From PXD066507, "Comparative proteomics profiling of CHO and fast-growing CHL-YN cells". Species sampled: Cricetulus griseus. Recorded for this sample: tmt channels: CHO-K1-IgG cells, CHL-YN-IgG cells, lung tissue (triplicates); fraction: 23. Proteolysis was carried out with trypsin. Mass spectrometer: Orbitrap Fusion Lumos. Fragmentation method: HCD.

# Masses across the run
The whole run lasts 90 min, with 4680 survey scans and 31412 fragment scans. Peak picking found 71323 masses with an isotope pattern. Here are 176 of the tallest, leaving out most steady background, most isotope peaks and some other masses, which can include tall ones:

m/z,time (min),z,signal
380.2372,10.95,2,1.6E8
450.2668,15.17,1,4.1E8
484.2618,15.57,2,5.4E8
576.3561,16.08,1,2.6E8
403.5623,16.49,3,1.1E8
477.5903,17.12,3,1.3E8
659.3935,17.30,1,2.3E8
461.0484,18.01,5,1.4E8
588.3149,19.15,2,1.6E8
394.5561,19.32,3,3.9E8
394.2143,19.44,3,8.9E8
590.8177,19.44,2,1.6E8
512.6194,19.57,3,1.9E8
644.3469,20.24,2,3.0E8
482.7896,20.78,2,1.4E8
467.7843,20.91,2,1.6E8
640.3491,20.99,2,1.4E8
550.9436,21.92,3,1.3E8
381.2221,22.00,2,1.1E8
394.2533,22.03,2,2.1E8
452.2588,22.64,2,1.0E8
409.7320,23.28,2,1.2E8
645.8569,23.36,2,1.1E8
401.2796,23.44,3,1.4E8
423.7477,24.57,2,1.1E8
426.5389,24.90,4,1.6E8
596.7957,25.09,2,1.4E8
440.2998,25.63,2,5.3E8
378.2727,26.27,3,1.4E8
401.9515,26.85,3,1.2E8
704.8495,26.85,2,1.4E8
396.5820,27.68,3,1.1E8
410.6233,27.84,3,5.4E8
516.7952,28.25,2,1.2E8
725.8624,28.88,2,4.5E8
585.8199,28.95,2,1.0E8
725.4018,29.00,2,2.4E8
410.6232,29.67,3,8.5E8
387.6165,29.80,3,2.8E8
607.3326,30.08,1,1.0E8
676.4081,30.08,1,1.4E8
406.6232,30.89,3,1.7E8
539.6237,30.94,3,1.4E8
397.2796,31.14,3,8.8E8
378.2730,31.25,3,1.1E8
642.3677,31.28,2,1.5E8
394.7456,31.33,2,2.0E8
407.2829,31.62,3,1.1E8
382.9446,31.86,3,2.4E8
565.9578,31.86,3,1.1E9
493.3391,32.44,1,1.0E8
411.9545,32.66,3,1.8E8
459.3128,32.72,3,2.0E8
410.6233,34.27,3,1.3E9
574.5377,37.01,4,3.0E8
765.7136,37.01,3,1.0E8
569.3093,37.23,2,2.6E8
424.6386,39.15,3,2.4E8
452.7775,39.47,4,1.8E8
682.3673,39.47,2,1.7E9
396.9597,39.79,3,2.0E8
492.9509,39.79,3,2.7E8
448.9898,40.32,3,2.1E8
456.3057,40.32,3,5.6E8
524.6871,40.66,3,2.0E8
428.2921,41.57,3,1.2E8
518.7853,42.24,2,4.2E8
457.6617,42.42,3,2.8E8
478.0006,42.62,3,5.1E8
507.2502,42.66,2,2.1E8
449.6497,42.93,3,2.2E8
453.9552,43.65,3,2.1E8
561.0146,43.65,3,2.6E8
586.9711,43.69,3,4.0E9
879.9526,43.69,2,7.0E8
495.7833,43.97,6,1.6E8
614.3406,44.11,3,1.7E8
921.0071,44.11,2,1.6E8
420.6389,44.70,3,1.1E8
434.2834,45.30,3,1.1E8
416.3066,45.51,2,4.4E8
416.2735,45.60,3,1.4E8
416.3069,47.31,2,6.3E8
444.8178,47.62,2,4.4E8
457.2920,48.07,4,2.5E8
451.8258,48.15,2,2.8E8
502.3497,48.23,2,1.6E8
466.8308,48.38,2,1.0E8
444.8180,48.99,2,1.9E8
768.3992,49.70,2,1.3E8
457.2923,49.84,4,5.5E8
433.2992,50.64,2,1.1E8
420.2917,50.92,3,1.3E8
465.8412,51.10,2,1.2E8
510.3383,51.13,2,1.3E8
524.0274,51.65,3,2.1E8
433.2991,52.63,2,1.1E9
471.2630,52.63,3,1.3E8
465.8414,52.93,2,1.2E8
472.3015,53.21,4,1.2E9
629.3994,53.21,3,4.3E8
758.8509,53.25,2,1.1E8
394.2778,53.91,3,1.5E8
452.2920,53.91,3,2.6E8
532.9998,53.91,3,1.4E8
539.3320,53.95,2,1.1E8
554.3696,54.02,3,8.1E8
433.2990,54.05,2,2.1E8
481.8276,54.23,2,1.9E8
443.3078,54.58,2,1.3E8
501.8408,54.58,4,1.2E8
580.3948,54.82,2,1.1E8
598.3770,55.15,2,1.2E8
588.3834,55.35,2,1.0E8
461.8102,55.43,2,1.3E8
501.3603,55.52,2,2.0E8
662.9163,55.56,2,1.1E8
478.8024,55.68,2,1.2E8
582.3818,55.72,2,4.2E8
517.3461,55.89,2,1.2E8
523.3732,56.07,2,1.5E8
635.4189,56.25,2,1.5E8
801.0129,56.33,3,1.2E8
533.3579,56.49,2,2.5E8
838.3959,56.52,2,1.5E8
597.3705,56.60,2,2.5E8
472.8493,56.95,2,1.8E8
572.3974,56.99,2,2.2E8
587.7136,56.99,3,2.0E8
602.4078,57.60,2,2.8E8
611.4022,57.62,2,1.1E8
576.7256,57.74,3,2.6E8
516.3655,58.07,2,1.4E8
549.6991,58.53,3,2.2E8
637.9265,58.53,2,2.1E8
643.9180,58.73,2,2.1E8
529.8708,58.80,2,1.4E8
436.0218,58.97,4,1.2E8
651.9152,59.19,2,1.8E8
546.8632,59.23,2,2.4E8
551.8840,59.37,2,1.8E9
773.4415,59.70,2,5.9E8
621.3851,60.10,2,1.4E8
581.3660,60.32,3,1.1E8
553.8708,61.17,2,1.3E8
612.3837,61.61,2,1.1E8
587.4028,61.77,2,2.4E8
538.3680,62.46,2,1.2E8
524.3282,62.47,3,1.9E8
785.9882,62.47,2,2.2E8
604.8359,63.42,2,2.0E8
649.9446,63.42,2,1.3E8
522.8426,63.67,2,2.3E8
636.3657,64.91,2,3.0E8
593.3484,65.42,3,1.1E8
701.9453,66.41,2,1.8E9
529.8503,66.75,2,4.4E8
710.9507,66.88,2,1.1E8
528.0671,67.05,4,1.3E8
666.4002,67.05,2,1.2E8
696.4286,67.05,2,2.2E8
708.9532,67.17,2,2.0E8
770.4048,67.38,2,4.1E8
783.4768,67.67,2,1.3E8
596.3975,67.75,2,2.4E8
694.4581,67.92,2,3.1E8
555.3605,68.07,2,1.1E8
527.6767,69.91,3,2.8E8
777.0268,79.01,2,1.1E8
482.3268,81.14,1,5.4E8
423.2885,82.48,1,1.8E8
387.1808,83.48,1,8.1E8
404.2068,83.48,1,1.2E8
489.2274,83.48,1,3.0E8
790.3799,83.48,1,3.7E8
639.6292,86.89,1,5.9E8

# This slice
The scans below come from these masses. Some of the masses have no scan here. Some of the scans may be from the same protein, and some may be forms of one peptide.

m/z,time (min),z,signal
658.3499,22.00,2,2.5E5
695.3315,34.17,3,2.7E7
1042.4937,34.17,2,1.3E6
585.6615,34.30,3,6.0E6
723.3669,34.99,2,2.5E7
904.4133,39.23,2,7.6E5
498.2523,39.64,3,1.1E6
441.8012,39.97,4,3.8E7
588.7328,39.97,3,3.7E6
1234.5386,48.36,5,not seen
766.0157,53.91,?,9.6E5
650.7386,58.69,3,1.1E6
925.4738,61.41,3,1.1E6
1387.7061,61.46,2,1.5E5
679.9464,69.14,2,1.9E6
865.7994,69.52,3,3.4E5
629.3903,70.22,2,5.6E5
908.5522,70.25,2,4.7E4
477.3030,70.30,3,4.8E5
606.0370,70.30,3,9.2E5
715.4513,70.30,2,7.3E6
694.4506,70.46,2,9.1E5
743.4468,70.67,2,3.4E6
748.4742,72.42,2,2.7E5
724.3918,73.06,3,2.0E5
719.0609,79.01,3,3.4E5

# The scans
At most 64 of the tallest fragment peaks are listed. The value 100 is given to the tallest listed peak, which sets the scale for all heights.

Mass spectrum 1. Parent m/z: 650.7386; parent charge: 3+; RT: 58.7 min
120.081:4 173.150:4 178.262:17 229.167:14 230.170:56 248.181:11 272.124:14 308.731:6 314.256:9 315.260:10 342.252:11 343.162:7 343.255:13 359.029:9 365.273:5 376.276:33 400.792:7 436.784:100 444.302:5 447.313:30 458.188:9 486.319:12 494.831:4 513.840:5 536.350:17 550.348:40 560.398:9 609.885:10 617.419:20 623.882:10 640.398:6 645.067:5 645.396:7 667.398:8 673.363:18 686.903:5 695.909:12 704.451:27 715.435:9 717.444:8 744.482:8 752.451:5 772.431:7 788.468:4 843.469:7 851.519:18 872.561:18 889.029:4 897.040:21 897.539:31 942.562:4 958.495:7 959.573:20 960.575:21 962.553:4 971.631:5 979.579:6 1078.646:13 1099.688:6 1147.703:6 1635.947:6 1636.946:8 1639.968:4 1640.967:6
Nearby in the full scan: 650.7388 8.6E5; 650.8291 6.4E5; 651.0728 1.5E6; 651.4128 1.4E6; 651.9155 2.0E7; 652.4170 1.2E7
Best candidate: (tmt)-GK(tmt)LDVQFSGLAK(tmt) (0.99)
From: Filamin, alpha (Flna, A0A8C2LZW1)
Peak labels:
436.784  b4++
230.170  intact tag
550.348  b6++
376.276  y1
447.313  y2
704.451  y5
617.419  y4
872.561  b4
851.519  y6
1078.646  y8
695.909  b9++
486.319  b5++
623.882  b7++
560.398  y3
667.398  b8++
645.396  prec-NH3+++ iso1
343.162  int. DVQ
979.579  y7
1099.688  b6
971.631  b5
752.451  b10++
686.903  b9-H2O++
645.067  prec-NH3+++
120.081  imm F
962.553  y7-NH3

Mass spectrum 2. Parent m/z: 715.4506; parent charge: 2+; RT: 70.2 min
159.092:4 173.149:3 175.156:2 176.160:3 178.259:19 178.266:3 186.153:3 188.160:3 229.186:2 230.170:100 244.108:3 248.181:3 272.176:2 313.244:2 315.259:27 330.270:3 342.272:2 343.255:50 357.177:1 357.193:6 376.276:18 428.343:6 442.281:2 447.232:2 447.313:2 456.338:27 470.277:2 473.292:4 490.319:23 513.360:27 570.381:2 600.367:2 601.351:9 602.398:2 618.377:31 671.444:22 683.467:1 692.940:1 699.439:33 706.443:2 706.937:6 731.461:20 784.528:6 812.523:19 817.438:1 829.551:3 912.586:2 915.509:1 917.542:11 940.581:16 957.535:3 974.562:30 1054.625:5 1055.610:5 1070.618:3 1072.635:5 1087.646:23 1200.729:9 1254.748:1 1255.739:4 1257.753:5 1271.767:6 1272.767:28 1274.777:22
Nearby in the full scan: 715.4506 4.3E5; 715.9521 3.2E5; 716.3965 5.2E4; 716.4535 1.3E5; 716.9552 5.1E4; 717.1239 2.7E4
Best candidate: (tmt)-LLGWIQNK(tmt) (0.99)
From: Filamin, alpha (Flna, A0A8C2LZW1)
Peak labels:
230.170  intact tag
343.255  b1
699.439  b4
618.377  y3
974.562  y6
513.360  b3
456.338  b2
315.259  a1
1087.646  y7
490.319  y2
671.444  a4
731.461  y4
812.523  b5
376.276  y1
940.581  b6
917.542  y5
601.351  y3-NH3
706.937  prec-NH3++
357.193  int. LGW
428.343  a2
784.528  a5
1054.625  b7
159.092  imm W
473.292  y2-NH3
244.108  int. GW
1070.618  y7-NH3
957.535  y6-NH3
912.586  a6
600.367  y3-H2O
706.443  prec-H2O++
470.277  int. LGWI

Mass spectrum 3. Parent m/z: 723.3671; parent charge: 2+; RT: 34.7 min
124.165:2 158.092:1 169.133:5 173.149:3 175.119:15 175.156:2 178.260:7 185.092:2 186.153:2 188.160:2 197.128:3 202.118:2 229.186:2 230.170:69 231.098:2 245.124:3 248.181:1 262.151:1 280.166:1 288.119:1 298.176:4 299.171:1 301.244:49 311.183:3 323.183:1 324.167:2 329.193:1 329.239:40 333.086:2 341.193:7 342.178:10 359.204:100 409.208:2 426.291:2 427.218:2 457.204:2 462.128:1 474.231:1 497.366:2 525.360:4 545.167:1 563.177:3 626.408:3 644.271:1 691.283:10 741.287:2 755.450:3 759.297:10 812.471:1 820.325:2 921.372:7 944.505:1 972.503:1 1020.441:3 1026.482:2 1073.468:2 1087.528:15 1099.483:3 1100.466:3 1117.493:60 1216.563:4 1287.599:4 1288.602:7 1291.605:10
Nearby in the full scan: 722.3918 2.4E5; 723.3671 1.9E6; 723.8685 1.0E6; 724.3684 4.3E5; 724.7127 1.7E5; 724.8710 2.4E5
Best candidate: (tmt)-VPVTEGC(cam)DPSR (0.99)
From: Filamin, alpha (Flna, A0A8C2LZW1)
Peak labels:
359.204  y3
230.170  intact tag
1117.493  y10
301.244  a1
329.239  b1
1087.528  b8
175.119  y1
691.283  y6
342.178  y3-NH3
341.193  y3-H2O
921.372  y8
169.133  int. PV-CO
525.360  b3
298.176  int. PVT
1020.441  y9
245.124  y2-NH3
1099.483  y10-H2O
197.128  int. PV
755.450  b5
1100.466  y10-NH3
626.408  b4
820.325  y7
427.218  int. PVTE
426.291  b2
333.086  int. GC(cam)D
497.366  a3
231.098  int. TE
457.204  y4-NH3
185.092  int. PS
158.092  y1-NH3
288.119  int. TEG
812.471  b6
644.271  int. PVTEGC(cam)
944.505  a7
262.151  y2
972.503  b7
280.166  int. PVT-H2O
474.231  y4
462.128  int. EGC(cam)D

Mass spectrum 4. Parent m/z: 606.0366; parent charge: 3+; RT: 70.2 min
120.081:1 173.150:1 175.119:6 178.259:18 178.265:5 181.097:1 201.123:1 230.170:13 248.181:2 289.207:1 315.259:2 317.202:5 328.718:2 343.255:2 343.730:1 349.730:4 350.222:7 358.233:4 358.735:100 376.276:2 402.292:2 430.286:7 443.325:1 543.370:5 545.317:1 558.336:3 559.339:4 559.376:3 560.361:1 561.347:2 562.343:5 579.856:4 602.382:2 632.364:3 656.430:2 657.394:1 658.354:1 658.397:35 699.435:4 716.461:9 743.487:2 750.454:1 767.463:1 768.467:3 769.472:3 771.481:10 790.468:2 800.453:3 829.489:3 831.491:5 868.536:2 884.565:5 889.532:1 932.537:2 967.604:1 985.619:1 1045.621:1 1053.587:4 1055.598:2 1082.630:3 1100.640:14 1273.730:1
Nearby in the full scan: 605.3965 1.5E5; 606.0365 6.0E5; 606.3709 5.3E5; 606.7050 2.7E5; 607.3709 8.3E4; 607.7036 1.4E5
Best candidate: (tmt)-SLLDILTDPSK(tmt)R (0.99)
From: Mediator of RNA polymerase II transcription subunit 15 (Med15, G3HG10)
Peak labels:
358.735  y4++
658.397  b4
1100.640  b8
230.170  intact tag
771.481  b5
716.461  y4
350.222  y4-NH3++
430.286  b2
175.119  y1
831.491  y5
543.370  b3
884.565  b6
317.202  b1
349.730  y4-H2O++
579.856  y8++
699.435  y4-NH3
1082.630  b8-H2O
602.382  y3-NH3
932.537  y6
743.487  a5
402.292  a2
967.604  b7-H2O
1045.621  y7
1273.730  y9
985.619  b7
289.207  a1
750.454  y11++

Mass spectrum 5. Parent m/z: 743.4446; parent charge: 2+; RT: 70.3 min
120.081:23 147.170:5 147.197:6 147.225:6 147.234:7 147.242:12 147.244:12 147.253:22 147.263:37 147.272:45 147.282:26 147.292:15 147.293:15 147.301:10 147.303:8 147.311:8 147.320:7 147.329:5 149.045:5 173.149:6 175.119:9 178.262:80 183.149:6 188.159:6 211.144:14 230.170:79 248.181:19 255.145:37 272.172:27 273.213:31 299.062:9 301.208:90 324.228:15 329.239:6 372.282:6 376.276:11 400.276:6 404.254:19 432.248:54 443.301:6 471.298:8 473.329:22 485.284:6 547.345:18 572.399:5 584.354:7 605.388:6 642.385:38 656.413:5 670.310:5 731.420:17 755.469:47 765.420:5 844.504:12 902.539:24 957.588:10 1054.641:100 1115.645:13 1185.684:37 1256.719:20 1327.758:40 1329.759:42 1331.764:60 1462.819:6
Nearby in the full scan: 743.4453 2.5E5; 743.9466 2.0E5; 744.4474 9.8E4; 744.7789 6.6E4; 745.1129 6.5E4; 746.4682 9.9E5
Best candidate: (tmt)-AMPLIFVGGVPR (0.99)
From: Protein-tyrosine sulfotransferase (H671_4g11556, A0A061I8Q0)
Peak labels:
1054.641  y10
301.208  b1
230.170  intact tag
432.248  b2
755.469  b5
642.385  b4
255.145  y2-NH3
1185.684  y11
273.213  a1
272.172  y2
902.539  b6
120.081  imm F
404.254  a2
731.420  y7
324.228  int. PLI
211.144  int. PL
1115.645  b9
844.504  y8
957.588  y9
175.119  y1
471.298  int. PLIF
584.354  y6
485.284  y5
183.149  int. PL-CO

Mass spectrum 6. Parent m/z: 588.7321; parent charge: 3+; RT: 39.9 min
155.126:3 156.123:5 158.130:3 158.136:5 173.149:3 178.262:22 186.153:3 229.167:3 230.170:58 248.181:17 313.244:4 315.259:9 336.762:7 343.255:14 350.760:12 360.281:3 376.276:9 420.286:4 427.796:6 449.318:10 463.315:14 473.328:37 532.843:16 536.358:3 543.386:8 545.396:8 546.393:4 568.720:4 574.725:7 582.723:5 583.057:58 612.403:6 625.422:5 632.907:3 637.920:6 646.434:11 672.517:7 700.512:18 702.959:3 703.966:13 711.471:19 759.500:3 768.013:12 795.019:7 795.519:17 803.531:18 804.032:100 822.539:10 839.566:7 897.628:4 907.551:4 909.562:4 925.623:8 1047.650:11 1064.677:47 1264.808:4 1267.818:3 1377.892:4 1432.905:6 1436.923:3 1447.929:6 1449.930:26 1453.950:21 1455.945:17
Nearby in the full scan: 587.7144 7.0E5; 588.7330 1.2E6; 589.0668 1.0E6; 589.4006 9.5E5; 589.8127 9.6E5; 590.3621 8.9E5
Best candidate: (tmt)-LK(tmt)PGAPLRPK(tmt) (0.99)
From: Filamin, alpha (Flna, A0A8C2LZW1)
Peak labels:
583.057  prec-NH3+++
230.170  intact tag
1064.677  y8
473.328  y2
711.471  y9++
700.512  b2
532.843  y8++
343.255  b1
463.315  b5++
350.760  b2++
1047.650  y8-NH3
646.434  b8++
822.539  y5-NH3
315.259  a1
376.276  y1
925.623  b5
839.566  y5
672.517  a2
637.920  b8-NH3++
612.403  y3-NH3
427.796  b4++
582.723  prec-H2O+++
897.628  a5
420.286  y5++
702.959  y9-NH3++

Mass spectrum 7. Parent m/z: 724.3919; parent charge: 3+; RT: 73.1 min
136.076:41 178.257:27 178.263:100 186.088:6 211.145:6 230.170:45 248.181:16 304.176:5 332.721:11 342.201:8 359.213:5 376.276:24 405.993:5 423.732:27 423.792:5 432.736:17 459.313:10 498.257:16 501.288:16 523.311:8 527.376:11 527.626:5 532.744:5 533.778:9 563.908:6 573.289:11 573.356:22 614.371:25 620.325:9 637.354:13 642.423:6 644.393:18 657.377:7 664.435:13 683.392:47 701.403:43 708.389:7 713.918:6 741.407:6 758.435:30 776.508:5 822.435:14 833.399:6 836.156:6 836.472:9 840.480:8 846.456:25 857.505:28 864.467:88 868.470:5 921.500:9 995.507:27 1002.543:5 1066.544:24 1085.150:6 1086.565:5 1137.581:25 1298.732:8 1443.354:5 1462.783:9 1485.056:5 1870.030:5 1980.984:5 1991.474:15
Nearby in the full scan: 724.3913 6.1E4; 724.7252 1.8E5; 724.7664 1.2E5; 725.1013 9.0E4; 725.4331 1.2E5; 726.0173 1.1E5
Best candidate: (tmt)-EAALSYMAAIVNANM(ox)K(tmt) (0.99)
From: Ubiquitin conjugation factor E4 (Ube4b, A0A9J7GMX7)
Peak labels:
864.467  b6
683.392  b5-H2O
230.170  intact tag
701.403  b5
136.076  imm Y
758.435  y5-CH4SO
857.505  y6-CH4SO
995.507  b7
614.371  b4
1137.581  b9
846.456  b6-H2O
376.276  y1
1066.544  b8
573.356  y3-CH4SO
644.393  y4-CH4SO
501.288  b3
822.435  y5
637.354  y3
459.313  y2-CH4SO
921.500  y6
620.325  y3-NH3
836.472  a6
523.311  y2
708.389  y4
186.088  int. NA
359.213  b1

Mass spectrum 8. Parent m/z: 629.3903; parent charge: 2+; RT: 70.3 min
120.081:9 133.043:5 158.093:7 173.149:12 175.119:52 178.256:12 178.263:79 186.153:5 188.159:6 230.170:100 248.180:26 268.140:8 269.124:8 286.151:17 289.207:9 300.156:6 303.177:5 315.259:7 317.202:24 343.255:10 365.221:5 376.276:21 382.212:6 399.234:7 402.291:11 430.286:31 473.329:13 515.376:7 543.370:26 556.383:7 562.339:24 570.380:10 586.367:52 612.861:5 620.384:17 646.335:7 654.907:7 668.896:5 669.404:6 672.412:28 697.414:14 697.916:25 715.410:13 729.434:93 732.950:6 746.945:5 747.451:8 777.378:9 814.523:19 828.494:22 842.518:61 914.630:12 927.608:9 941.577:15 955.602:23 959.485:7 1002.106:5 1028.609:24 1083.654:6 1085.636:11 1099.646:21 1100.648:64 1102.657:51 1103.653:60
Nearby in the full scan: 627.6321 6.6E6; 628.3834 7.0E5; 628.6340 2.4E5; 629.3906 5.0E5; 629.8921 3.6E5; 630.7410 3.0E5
Best candidate: (tmt)-SLLEGLLQR (0.99)
From: G protein-coupled receptor kinase (Grk2, A0A9J7FSM6)
Peak labels:
230.170  intact tag
729.434  b5
842.518  b6
175.119  y1
586.367  y5
430.286  b2
672.412  b4
543.370  b3
317.202  b1
955.602  b7
828.494  y7
814.523  a6
286.151  y2-NH3
620.384  prec-H2O++
941.577  y8
715.410  y6
402.291  a2
289.207  a1
927.608  a7
158.093  y1-NH3
515.376  a3
399.234  y3-NH3
300.156  int. LEG
1083.654  b8
303.177  y2

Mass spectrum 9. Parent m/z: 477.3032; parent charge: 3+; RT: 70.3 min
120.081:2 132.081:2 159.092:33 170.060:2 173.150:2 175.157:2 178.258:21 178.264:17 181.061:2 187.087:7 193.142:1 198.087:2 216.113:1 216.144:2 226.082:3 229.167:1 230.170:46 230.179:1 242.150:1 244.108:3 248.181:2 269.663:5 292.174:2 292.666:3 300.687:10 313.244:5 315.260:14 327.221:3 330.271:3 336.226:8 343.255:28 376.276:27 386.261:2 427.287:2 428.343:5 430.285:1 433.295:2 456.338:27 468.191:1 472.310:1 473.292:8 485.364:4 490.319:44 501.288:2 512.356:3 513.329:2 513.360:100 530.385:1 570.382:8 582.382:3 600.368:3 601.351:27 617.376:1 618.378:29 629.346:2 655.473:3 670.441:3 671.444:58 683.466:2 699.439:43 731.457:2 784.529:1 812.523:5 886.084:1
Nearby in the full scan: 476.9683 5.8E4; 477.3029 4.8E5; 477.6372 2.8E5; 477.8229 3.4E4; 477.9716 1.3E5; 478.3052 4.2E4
The same neutral mass as scan 2, in a different charge state and at about the same time. Shared peaks include that scan's b2, b3, b4, b5, y1, y2, y3 and y4.
Best candidate: (tmt)-LLGWIQNK(tmt) (0.99)
From: Filamin, alpha (Flna, A0A8C2LZW1)
Peak labels:
513.360  b3
671.444  a4
230.170  intact tag
490.319  y2
699.439  b4
159.092  imm W
618.378  y3
343.255  b1
456.338  b2
601.351  y3-NH3
376.276  y1
315.260  a1
473.292  y2-NH3
812.523  b5
428.343  a2
485.364  a3
600.368  y3-H2O
244.108  int. GW
731.457  y4
216.113  int. GW-CO
784.529  a5
242.150  int. IQ
472.310  y2-H2O

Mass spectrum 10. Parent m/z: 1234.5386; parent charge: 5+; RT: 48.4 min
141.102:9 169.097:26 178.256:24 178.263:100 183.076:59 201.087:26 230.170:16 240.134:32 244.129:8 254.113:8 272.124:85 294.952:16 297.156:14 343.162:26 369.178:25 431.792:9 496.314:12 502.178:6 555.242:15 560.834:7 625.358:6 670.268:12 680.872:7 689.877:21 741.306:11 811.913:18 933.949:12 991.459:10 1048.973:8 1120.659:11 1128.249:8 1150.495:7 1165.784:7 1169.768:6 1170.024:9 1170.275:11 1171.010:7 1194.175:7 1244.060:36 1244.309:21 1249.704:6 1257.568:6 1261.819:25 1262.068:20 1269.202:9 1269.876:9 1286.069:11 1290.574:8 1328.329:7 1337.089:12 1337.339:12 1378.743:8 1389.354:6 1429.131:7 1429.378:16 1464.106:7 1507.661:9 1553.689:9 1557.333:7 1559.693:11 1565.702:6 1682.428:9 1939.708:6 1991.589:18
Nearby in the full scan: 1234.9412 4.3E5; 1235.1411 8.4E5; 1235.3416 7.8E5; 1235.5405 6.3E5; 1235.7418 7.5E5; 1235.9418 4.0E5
Best candidate: unidentified

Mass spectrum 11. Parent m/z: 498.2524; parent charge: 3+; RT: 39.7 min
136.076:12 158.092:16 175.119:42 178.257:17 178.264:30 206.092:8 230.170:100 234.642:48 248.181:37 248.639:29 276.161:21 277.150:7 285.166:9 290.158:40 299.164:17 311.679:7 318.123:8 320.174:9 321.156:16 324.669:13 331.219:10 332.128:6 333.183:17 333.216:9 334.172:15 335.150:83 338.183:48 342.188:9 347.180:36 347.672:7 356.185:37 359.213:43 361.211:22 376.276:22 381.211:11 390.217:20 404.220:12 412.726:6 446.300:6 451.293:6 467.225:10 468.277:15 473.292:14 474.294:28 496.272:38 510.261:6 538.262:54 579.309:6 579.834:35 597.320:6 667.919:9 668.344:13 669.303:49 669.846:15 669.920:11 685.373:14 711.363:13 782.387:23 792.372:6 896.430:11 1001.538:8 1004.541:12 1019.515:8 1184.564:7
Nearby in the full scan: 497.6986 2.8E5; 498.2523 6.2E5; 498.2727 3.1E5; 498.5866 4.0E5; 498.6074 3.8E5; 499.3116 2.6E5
Best candidate: (tmt)-EHTNLMAEYR (0.99)
From: Histone-lysine N-methyltransferase 2C (Kmt2d, A0A9J7JA16)
Peak labels:
230.170  intact tag
538.262  y4
669.303  y5
338.183  y2
359.213  b1
175.119  y1
290.158  b3-H2O++
496.272  b2
356.185  b4++
347.180  b4-H2O++
248.639  b2++
782.387  y6
299.164  b3++
321.156  y2-NH3
158.092  y1-NH3
468.277  a2
711.363  b4
136.076  imm Y
896.430  y7
331.219  a1
467.225  y3
320.174  y2-H2O
347.672  b4-NH3++
597.320  b3
579.309  b3-H2O
332.128  int. MAE
412.726  b5++

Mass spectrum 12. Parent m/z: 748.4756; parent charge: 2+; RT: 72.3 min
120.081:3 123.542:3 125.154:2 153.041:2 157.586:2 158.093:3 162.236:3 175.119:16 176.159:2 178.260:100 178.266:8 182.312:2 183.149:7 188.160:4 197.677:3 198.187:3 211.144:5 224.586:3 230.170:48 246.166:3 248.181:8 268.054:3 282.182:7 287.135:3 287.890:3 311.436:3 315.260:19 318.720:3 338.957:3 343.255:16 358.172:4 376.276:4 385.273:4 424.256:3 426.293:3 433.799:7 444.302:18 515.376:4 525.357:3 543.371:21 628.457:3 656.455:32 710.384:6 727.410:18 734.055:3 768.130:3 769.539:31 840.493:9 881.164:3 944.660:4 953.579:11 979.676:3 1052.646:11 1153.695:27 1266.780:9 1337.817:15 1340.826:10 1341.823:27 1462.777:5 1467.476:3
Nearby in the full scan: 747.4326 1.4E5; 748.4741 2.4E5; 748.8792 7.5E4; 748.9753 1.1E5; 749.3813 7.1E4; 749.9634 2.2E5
Best candidate: (tmt)-LTVLLPIAAAER (0.99)
From: Hexosyltransferase (A0A8C2MVL3)
Peak labels:
230.170  intact tag
656.455  b4
769.539  b5
1153.695  y11
543.371  b3
315.260  a1
444.302  b2
727.410  y7
343.255  b1
175.119  y1
953.579  y9
1052.646  y10
840.493  y8
282.182  int. PIA
183.149  int. LP-CO
710.384  y7-NH3
211.144  int. LP
515.376  a3
358.172  y3-NH3
628.457  a4
287.135  y2-NH3
525.357  b3-H2O
426.293  b2-H2O
979.676  b7
158.093  y1-NH3
424.256  int. PIAAA

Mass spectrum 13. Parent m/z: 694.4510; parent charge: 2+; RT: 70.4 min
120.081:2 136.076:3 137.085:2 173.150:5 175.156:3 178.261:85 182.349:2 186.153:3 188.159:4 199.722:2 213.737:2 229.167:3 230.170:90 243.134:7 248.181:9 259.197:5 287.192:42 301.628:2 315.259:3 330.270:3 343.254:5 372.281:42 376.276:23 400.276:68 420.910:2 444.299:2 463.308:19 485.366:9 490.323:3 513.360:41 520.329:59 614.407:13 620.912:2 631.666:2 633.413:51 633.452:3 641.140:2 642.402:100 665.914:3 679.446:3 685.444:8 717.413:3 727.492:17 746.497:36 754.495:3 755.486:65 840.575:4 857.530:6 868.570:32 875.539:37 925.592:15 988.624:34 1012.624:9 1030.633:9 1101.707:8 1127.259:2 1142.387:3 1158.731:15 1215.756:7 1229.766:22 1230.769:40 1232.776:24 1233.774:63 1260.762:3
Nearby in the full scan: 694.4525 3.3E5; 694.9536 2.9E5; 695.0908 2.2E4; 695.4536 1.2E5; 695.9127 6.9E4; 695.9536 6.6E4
Best candidate: (tmt)-GIIELLGSK(tmt) (0.99)
From: Ubiquitin carboxyl-terminal hydrolase 24 (Usp24, A0A9J7GRV1)
Peak labels:
642.402  b4
230.170  intact tag
400.276  b2
755.486  b5
520.329  y3
633.413  y4
372.281  a2
287.192  b1
513.360  b3
875.539  y6
746.497  y5
988.624  y7
868.570  b6
376.276  y1
463.308  y2
727.492  a5
925.592  b7
614.407  a4
1012.624  b8
485.366  a3
1101.707  y8
685.444  prec-H2O++
243.134  int. IE
857.530  y6-H2O
259.197  a1
840.575  a6

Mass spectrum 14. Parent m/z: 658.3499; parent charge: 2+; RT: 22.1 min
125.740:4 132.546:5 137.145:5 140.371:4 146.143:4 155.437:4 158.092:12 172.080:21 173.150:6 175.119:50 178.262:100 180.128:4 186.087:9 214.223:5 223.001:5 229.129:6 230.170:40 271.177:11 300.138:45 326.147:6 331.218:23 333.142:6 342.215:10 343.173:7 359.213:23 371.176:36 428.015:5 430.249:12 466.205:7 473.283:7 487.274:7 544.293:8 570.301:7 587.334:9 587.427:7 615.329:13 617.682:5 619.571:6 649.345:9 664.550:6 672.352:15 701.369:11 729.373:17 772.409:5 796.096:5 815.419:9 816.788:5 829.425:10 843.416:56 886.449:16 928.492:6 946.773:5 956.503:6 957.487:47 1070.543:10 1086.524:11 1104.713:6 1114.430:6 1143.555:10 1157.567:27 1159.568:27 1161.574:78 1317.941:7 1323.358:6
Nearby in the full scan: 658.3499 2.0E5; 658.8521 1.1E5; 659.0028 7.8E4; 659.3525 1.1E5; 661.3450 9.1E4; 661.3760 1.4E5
Best candidate: (tmt)-EAGGAGGNINAR (0.99)
From: G patch domain and ankyrin repeats 1 (A0A8C2LMY6)
Peak labels:
843.416  b8
175.119  y1
957.487  y11
230.170  intact tag
359.213  b1
331.218  a1
729.373  b7
886.449  y10
672.352  b6
615.329  b5
158.092  y1-NH3
430.249  b2
701.369  y7
1070.543  b10
829.425  y9
649.345  prec-H2O++
815.419  a8
186.087  int. NA
587.334  a5
544.293  b4
570.301  y5-NH3
343.173  y3-NH3
487.274  b3
473.283  y4
956.503  b9
229.129  y2-NH3
772.409  y8

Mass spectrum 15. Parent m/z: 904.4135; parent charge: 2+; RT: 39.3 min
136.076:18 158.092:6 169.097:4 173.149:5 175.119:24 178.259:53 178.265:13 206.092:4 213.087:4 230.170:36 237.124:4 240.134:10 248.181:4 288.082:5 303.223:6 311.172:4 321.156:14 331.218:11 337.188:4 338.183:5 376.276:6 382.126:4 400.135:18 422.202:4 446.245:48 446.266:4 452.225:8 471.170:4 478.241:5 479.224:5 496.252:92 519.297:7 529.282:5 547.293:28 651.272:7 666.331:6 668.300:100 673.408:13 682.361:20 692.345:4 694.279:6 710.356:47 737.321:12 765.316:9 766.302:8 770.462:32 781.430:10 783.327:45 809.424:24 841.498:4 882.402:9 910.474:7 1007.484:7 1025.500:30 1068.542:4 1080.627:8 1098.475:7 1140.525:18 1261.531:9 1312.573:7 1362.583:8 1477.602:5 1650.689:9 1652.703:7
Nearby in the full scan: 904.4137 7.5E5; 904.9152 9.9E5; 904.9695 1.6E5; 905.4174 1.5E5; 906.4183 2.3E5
Best candidate: (tmt)-TDTYVTDN(deam)GDGTYR (0.99)
From: a variant or close relative of Filamin, alpha (Flna, A0A8C2LZW1)
Peak labels:
668.300  y6
496.252  y4
446.245  b2
710.356  b4
783.327  y7
230.170  intact tag
1025.500  b7
547.293  b3
175.119  y1
809.424  b5
682.361  a4
136.076  imm Y
1140.525  b8
321.156  y2-NH3
331.218  b1
781.430  a5
765.316  y7-H2O
1261.531  y11
766.302  y7-NH3
1362.583  y12
651.272  y6-NH3
1312.573  b10
910.474  b6
1007.484  b7-H2O
519.297  a3
1098.475  y10
158.092  y1-NH3
303.223  a1
478.241  y4-H2O
479.224  y4-NH3
338.183  y2
529.282  b3-H2O
1477.602  y13
288.082  int. DN(deam)G
692.345  b4-H2O
422.202  y3-NH3

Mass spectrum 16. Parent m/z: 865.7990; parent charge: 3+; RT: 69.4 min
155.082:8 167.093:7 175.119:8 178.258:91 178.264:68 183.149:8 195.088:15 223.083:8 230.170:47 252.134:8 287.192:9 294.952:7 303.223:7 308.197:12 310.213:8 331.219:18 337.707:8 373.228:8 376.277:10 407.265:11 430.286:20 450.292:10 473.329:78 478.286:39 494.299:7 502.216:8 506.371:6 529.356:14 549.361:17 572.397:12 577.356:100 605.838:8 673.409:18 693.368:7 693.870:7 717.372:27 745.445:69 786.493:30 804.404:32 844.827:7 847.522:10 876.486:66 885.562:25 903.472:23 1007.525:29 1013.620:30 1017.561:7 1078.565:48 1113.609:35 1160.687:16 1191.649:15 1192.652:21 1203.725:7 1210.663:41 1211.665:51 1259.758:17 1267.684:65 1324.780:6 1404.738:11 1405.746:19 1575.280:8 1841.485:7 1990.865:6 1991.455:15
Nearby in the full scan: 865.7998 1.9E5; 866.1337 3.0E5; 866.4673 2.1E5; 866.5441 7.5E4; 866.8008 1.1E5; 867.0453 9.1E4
Best candidate: (tmt)-TFVPAMMAIHGPPIVSPVVC(cam)SR (0.99)
From: Mediator of RNA polymerase II transcription subunit 15 (Med15, G3HG10)
Peak labels:
577.356  b3
745.445  b5
876.486  b6
1267.684  y12
1211.665  y11 iso1
1078.565  b8
230.170  intact tag
1210.663  y11
478.286  b2
1113.609  y10
804.404  y7
1007.525  b7
717.372  y6
903.472  y8
1192.652  y11-H2O
331.219  b1
549.361  a3
195.088  int. HG
1191.649  b9
308.197  int. PPI
407.265  int. PPIV
1404.738  y13
450.292  a2
502.216  int. PAMMA
605.838  y11++
252.134  int. GPP
175.119  y1
155.082  int. GP
310.213  int. PIV
693.870  y13-H2O++
303.223  a1
494.299  int. PPIVS
167.093  int. HG-CO
693.368  b11++

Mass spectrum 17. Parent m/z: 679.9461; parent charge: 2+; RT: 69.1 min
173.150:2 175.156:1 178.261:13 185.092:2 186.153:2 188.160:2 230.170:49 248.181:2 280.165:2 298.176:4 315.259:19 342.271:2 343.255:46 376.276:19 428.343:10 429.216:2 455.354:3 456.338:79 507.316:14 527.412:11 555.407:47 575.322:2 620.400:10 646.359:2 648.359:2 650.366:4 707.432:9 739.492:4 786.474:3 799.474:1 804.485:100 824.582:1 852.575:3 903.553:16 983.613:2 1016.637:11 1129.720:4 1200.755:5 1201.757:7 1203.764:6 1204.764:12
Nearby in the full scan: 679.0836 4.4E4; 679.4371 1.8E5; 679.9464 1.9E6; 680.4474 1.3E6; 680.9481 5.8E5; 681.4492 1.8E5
Best candidate: (tmt)-LLVPSLMK(tmt) (0.99)
From: Ubiquitin conjugation factor E4 (Ube4b, A0A9J7GMX7)
Peak labels:
804.485  y5
456.338  b2
230.170  intact tag
555.407  b3
343.255  b1
376.276  y1
315.259  a1
903.553  y6
507.316  y2
1016.637  y7
527.412  a3
428.343  a2
620.400  y3
707.432  y4
739.492  b5
298.176  int. PSL
786.474  y5-H2O
852.575  b6
983.613  b7
280.165  int. PSL-H2O
429.216  int. PSLM
185.092  int. PS
824.582  a6

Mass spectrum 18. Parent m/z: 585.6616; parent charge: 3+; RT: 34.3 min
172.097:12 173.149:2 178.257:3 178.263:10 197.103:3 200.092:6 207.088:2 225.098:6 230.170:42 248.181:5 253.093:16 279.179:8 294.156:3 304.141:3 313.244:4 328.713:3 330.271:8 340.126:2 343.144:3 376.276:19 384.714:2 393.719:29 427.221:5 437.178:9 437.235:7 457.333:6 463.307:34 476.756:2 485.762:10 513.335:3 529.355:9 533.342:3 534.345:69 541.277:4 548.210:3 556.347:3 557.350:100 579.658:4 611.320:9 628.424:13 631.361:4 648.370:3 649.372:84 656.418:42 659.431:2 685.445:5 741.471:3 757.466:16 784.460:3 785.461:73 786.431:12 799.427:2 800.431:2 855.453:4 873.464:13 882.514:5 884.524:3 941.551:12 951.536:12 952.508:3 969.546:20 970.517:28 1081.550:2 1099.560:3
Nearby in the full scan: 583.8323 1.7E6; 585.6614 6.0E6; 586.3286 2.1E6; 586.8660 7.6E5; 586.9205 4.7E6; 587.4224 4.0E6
Best candidate: (tmt)-VK(succ)VEPSHDASK(tmt) (0.90)
From: Filamin, alpha (Flna, A0A8C2LZW1)
Peak labels:
557.350  b2
649.372  y4
785.461  b4
534.345  y3
656.418  b3
230.170  intact tag
463.307  y2
393.719  y5++
970.517  y7
969.546  b6
376.276  y1
757.466  a4
253.093  int. HD
873.464  y6
628.424  a3
951.536  b6-H2O
941.551  a6
786.431  y5
485.762  y7++
529.355  a2
437.178  int. PSHD
611.320  b8++
279.179  b2++
437.235  y6++
225.098  int. SH
882.514  b5
541.277  y8-H2O++
855.453  y6-H2O
631.361  y4-H2O
579.658  prec-H2O+++
328.713  b3++
1099.560  y8
197.103  int. SH-CO
340.126  int. SHD
1081.550  y8-H2O
207.088  int. SH-H2O

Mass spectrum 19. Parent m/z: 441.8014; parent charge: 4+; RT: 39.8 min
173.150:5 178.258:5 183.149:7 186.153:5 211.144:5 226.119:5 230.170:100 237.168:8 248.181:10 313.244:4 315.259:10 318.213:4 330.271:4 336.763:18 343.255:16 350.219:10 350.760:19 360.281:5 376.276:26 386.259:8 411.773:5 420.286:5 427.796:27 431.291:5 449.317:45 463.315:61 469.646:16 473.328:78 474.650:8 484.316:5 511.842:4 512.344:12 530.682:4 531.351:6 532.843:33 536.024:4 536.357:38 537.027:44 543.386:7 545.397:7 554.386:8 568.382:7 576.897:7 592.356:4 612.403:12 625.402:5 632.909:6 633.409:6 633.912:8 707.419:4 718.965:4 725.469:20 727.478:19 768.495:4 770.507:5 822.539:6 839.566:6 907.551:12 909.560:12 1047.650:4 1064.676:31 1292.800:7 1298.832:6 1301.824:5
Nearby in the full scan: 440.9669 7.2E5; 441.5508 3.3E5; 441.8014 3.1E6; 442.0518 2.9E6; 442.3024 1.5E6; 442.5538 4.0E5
The same neutral mass as scan 6, at another charge and at about the same time. Recurring here: scan 6's b4++, b5++, y1, y2, y5, y5++, y8 and y8++.
Best candidate: (tmt)-LK(tmt)PGAPLRPK(tmt) (0.99)
From: Filamin, alpha (Flna, A0A8C2LZW1)
Peak labels:
230.170  intact tag
473.328  y2
463.315  b5++
532.843  y8++
1064.676  y8
427.796  b4++
376.276  y1
350.760  b2++
343.255  b1
612.403  y3-NH3
315.259  a1
474.650  y9+++
237.168  y2++
183.149  int. PL-CO
568.382  b7++
822.539  y5-NH3
839.566  y5
411.773  y5-NH3++
484.316  y7++
226.119  int. PGA
211.144  int. PL
420.286  y5++
431.291  b8+++
1047.650  y8-NH3
592.356  int. PGAPLR
511.842  b6++

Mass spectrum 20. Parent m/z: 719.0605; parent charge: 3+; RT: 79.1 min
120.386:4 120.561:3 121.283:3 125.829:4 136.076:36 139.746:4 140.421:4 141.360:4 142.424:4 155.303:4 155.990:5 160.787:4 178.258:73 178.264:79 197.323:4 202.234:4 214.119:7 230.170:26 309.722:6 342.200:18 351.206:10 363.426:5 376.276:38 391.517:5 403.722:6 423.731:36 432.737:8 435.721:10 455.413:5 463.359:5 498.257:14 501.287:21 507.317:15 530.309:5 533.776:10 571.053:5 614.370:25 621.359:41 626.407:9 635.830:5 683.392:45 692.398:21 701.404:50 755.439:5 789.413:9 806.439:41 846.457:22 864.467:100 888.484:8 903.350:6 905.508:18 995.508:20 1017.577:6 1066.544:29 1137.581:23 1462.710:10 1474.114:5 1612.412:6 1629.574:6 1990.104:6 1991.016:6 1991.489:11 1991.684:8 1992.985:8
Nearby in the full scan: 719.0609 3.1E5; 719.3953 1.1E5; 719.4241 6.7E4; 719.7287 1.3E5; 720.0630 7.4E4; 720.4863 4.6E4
Relative to scan 7, the neutral mass is about 15.99 Da lighter. The peaks in common include scan 7's b3, b4, b5, b6, b7, b8, b9 and y1. Moved by the same mass: that scan's y2 to 507.317, y3 to 621.359, y4 to 692.398, y5 to 806.439, y6 to 905.508.
Best candidate: (tmt)-EAALSYMAAIVNANMK(tmt) (0.99)
From: Ubiquitin conjugation factor E4 (Ube4b, A0A9J7GMX7)
Peak labels:
864.467  b6
701.404  b5
683.392  b5-H2O
806.439  y5
621.359  y3
376.276  y1
136.076  imm Y
1066.544  b8
230.170  intact tag
614.370  b4
1137.581  b9
846.457  b6-H2O
692.398  y4
501.287  b3
995.508  b7
905.508  y6
507.317  y2
789.413  y5-NH3
888.484  y6-NH3
214.119  int. VN
403.722  y5++

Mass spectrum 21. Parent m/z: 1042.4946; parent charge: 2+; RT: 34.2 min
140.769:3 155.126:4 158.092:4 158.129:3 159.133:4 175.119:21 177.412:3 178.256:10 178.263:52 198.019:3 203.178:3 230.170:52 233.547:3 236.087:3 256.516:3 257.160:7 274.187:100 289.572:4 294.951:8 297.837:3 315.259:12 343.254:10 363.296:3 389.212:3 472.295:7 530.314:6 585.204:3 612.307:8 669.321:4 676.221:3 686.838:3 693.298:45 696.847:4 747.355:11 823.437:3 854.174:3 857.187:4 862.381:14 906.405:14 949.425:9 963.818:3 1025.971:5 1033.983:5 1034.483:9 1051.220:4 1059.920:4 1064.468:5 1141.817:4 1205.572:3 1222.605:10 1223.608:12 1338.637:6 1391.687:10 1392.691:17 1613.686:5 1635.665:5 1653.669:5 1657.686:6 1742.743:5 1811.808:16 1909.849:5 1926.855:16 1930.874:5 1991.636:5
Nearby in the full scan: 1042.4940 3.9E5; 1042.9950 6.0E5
Best candidate: (tmt)-IEC(cam)DDK(tmt)GDGSC(cam)DVR (0.99)
From: Filamin, alpha (Flna, A0A8C2LZW1)
Peak labels:
274.187  y2
230.170  intact tag
693.298  y6
175.119  y1
1392.691  b8 iso1
862.381  b5
315.259  a1
1223.608  y9 iso1
747.355  b4
1391.687  b8
1222.605  y9
343.254  b1
1034.483  prec-NH3++ iso1
472.295  b2
257.160  y2-NH3
530.314  int. DK(tmt)G
1033.983  prec-NH3++
669.321  y10++
158.092  y1-NH3
1205.572  y9-NH3
389.212  y3

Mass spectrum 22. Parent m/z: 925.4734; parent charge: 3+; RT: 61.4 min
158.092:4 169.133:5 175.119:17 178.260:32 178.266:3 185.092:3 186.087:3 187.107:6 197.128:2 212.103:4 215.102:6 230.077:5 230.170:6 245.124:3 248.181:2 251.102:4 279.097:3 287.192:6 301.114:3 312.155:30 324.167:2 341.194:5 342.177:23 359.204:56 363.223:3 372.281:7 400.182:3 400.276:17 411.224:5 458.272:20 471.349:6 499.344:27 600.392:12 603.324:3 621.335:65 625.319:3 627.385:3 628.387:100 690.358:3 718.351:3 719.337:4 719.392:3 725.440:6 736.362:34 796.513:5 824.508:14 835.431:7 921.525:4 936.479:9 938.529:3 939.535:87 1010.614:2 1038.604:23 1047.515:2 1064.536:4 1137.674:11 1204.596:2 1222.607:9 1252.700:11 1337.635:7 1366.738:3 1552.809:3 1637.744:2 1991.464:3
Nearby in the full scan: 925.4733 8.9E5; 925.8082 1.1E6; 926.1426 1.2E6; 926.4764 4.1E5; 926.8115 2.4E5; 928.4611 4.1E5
Best candidate: (tmt)-GLVEPVDVVDNADGTQTVN(deam)YVPSR (0.99)
From: Filamin, alpha (Flna, A0A8C2LZW1)
Peak labels:
628.387  b4
939.535  b7
621.335  y5
359.204  y3
736.362  y6
312.155  int. PVD
499.344  b3
1038.604  b8
342.177  y3-NH3
458.272  y4
175.119  y1
400.276  b2
824.508  b6
600.392  a4
1137.674  b9
1252.700  b10
1222.607  y11
936.479  y8
835.431  y7
1337.635  y12
372.281  a2
471.349  a3
287.192  b1
725.440  b5
187.107  int. VD-CO
215.102  int. VD
230.170  intact tag
411.224  int. PVDV
230.077  int. DN
341.194  y3-H2O
796.513  a6
169.133  int. PV-CO
719.337  y6-NH3
1064.536  y9
251.102  int. N(deam)Y-CO
921.525  b7-H2O
158.092  y1-NH3
185.092  int. PS
603.324  y5-H2O
186.087  int. NA
400.182  int. VDNA
718.351  y6-H2O
1366.738  b11
1552.809  b13
279.097  int. N(deam)Y
245.124  y2-NH3
625.319  int. PVDVVD
301.114  int. DNA
1010.614  a8
197.128  int. PV
1637.744  y15
1204.596  y11-H2O
1047.515  y9-NH3

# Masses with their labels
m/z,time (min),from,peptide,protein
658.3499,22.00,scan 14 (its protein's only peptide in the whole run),(tmt)-EAGGAGGNINAR,G patch domain and ankyrin repeats 1 (A0A8C2LMY6) (rests on one peptide)
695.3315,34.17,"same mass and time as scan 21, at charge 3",(tmt)-IEC(cam)DDK(tmt)GDGSC(cam)DVR,Flna
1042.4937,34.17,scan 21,(tmt)-IEC(cam)DDK(tmt)GDGSC(cam)DVR,Flna
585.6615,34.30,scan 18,(tmt)-VK(succ)VEPSHDASK(tmt),Flna
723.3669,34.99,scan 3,(tmt)-VPVTEGC(cam)DPSR,Flna
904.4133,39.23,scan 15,(tmt)-TDTYVTDN(deam)GDGTYR,a variant or close relative of Flna
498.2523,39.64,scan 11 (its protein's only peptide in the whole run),(tmt)-EHTNLMAEYR,Kmt2d (rests on one peptide)
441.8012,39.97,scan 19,(tmt)-LK(tmt)PGAPLRPK(tmt),Flna
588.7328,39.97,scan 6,(tmt)-LK(tmt)PGAPLRPK(tmt),Flna
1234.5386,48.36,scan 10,unknown,-
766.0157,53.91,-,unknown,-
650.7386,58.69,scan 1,(tmt)-GK(tmt)LDVQFSGLAK(tmt),Flna
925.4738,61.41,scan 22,(tmt)-GLVEPVDVVDNADGTQTVN(deam)YVPSR,Flna
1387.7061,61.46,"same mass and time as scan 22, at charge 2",(tmt)-GLVEPVDVVDNADGTQTVN(deam)YVPSR,Flna
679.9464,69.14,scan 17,(tmt)-LLVPSLMK(tmt),Ube4b
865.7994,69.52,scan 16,(tmt)-TFVPAMMAIHGPPIVSPVVC(cam)SR,Med15
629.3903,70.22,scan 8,(tmt)-SLLEGLLQR,Grk2
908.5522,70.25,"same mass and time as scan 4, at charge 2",(tmt)-SLLDILTDPSK(tmt)R,Med15
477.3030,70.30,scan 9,(tmt)-LLGWIQNK(tmt),Flna
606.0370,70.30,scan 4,(tmt)-SLLDILTDPSK(tmt)R,Med15
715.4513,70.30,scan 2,(tmt)-LLGWIQNK(tmt),Flna
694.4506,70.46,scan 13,(tmt)-GIIELLGSK(tmt),Usp24
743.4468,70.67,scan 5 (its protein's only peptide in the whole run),(tmt)-AMPLIFVGGVPR,Protein-tyrosine sulfotransferase (A0A061I8Q0) (rests on one peptide)
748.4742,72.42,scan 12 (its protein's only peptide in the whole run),(tmt)-LTVLLPIAAAER,Hexosyltransferase (A0A8C2MVL3) (rests on one peptide)
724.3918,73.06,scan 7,(tmt)-EAALSYMAAIVNANM(ox)K(tmt),Ube4b
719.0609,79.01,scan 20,(tmt)-EAALSYMAAIVNANMK(tmt),Ube4b

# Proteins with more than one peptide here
- Scans 1, 2, 3, 6, 9, 15, 18, 19, 21 and 22: 8 peptides of Filamin, alpha (Flna, A0A8C2LZW1) or of its close relatives.
- Scans 4 and 16: 2 peptides of Mediator of RNA polymerase II transcription subunit 15 (Med15, G3HG10). These scans cover residues 561-572 and 634-655 of its 781 residues.
- Scans 7, 17 and 20: 2 peptides of Ubiquitin conjugation factor E4 (Ube4b, A0A9J7GMX7). These scans cover residues 760-775 and 1070-1077 of its 1407 residues.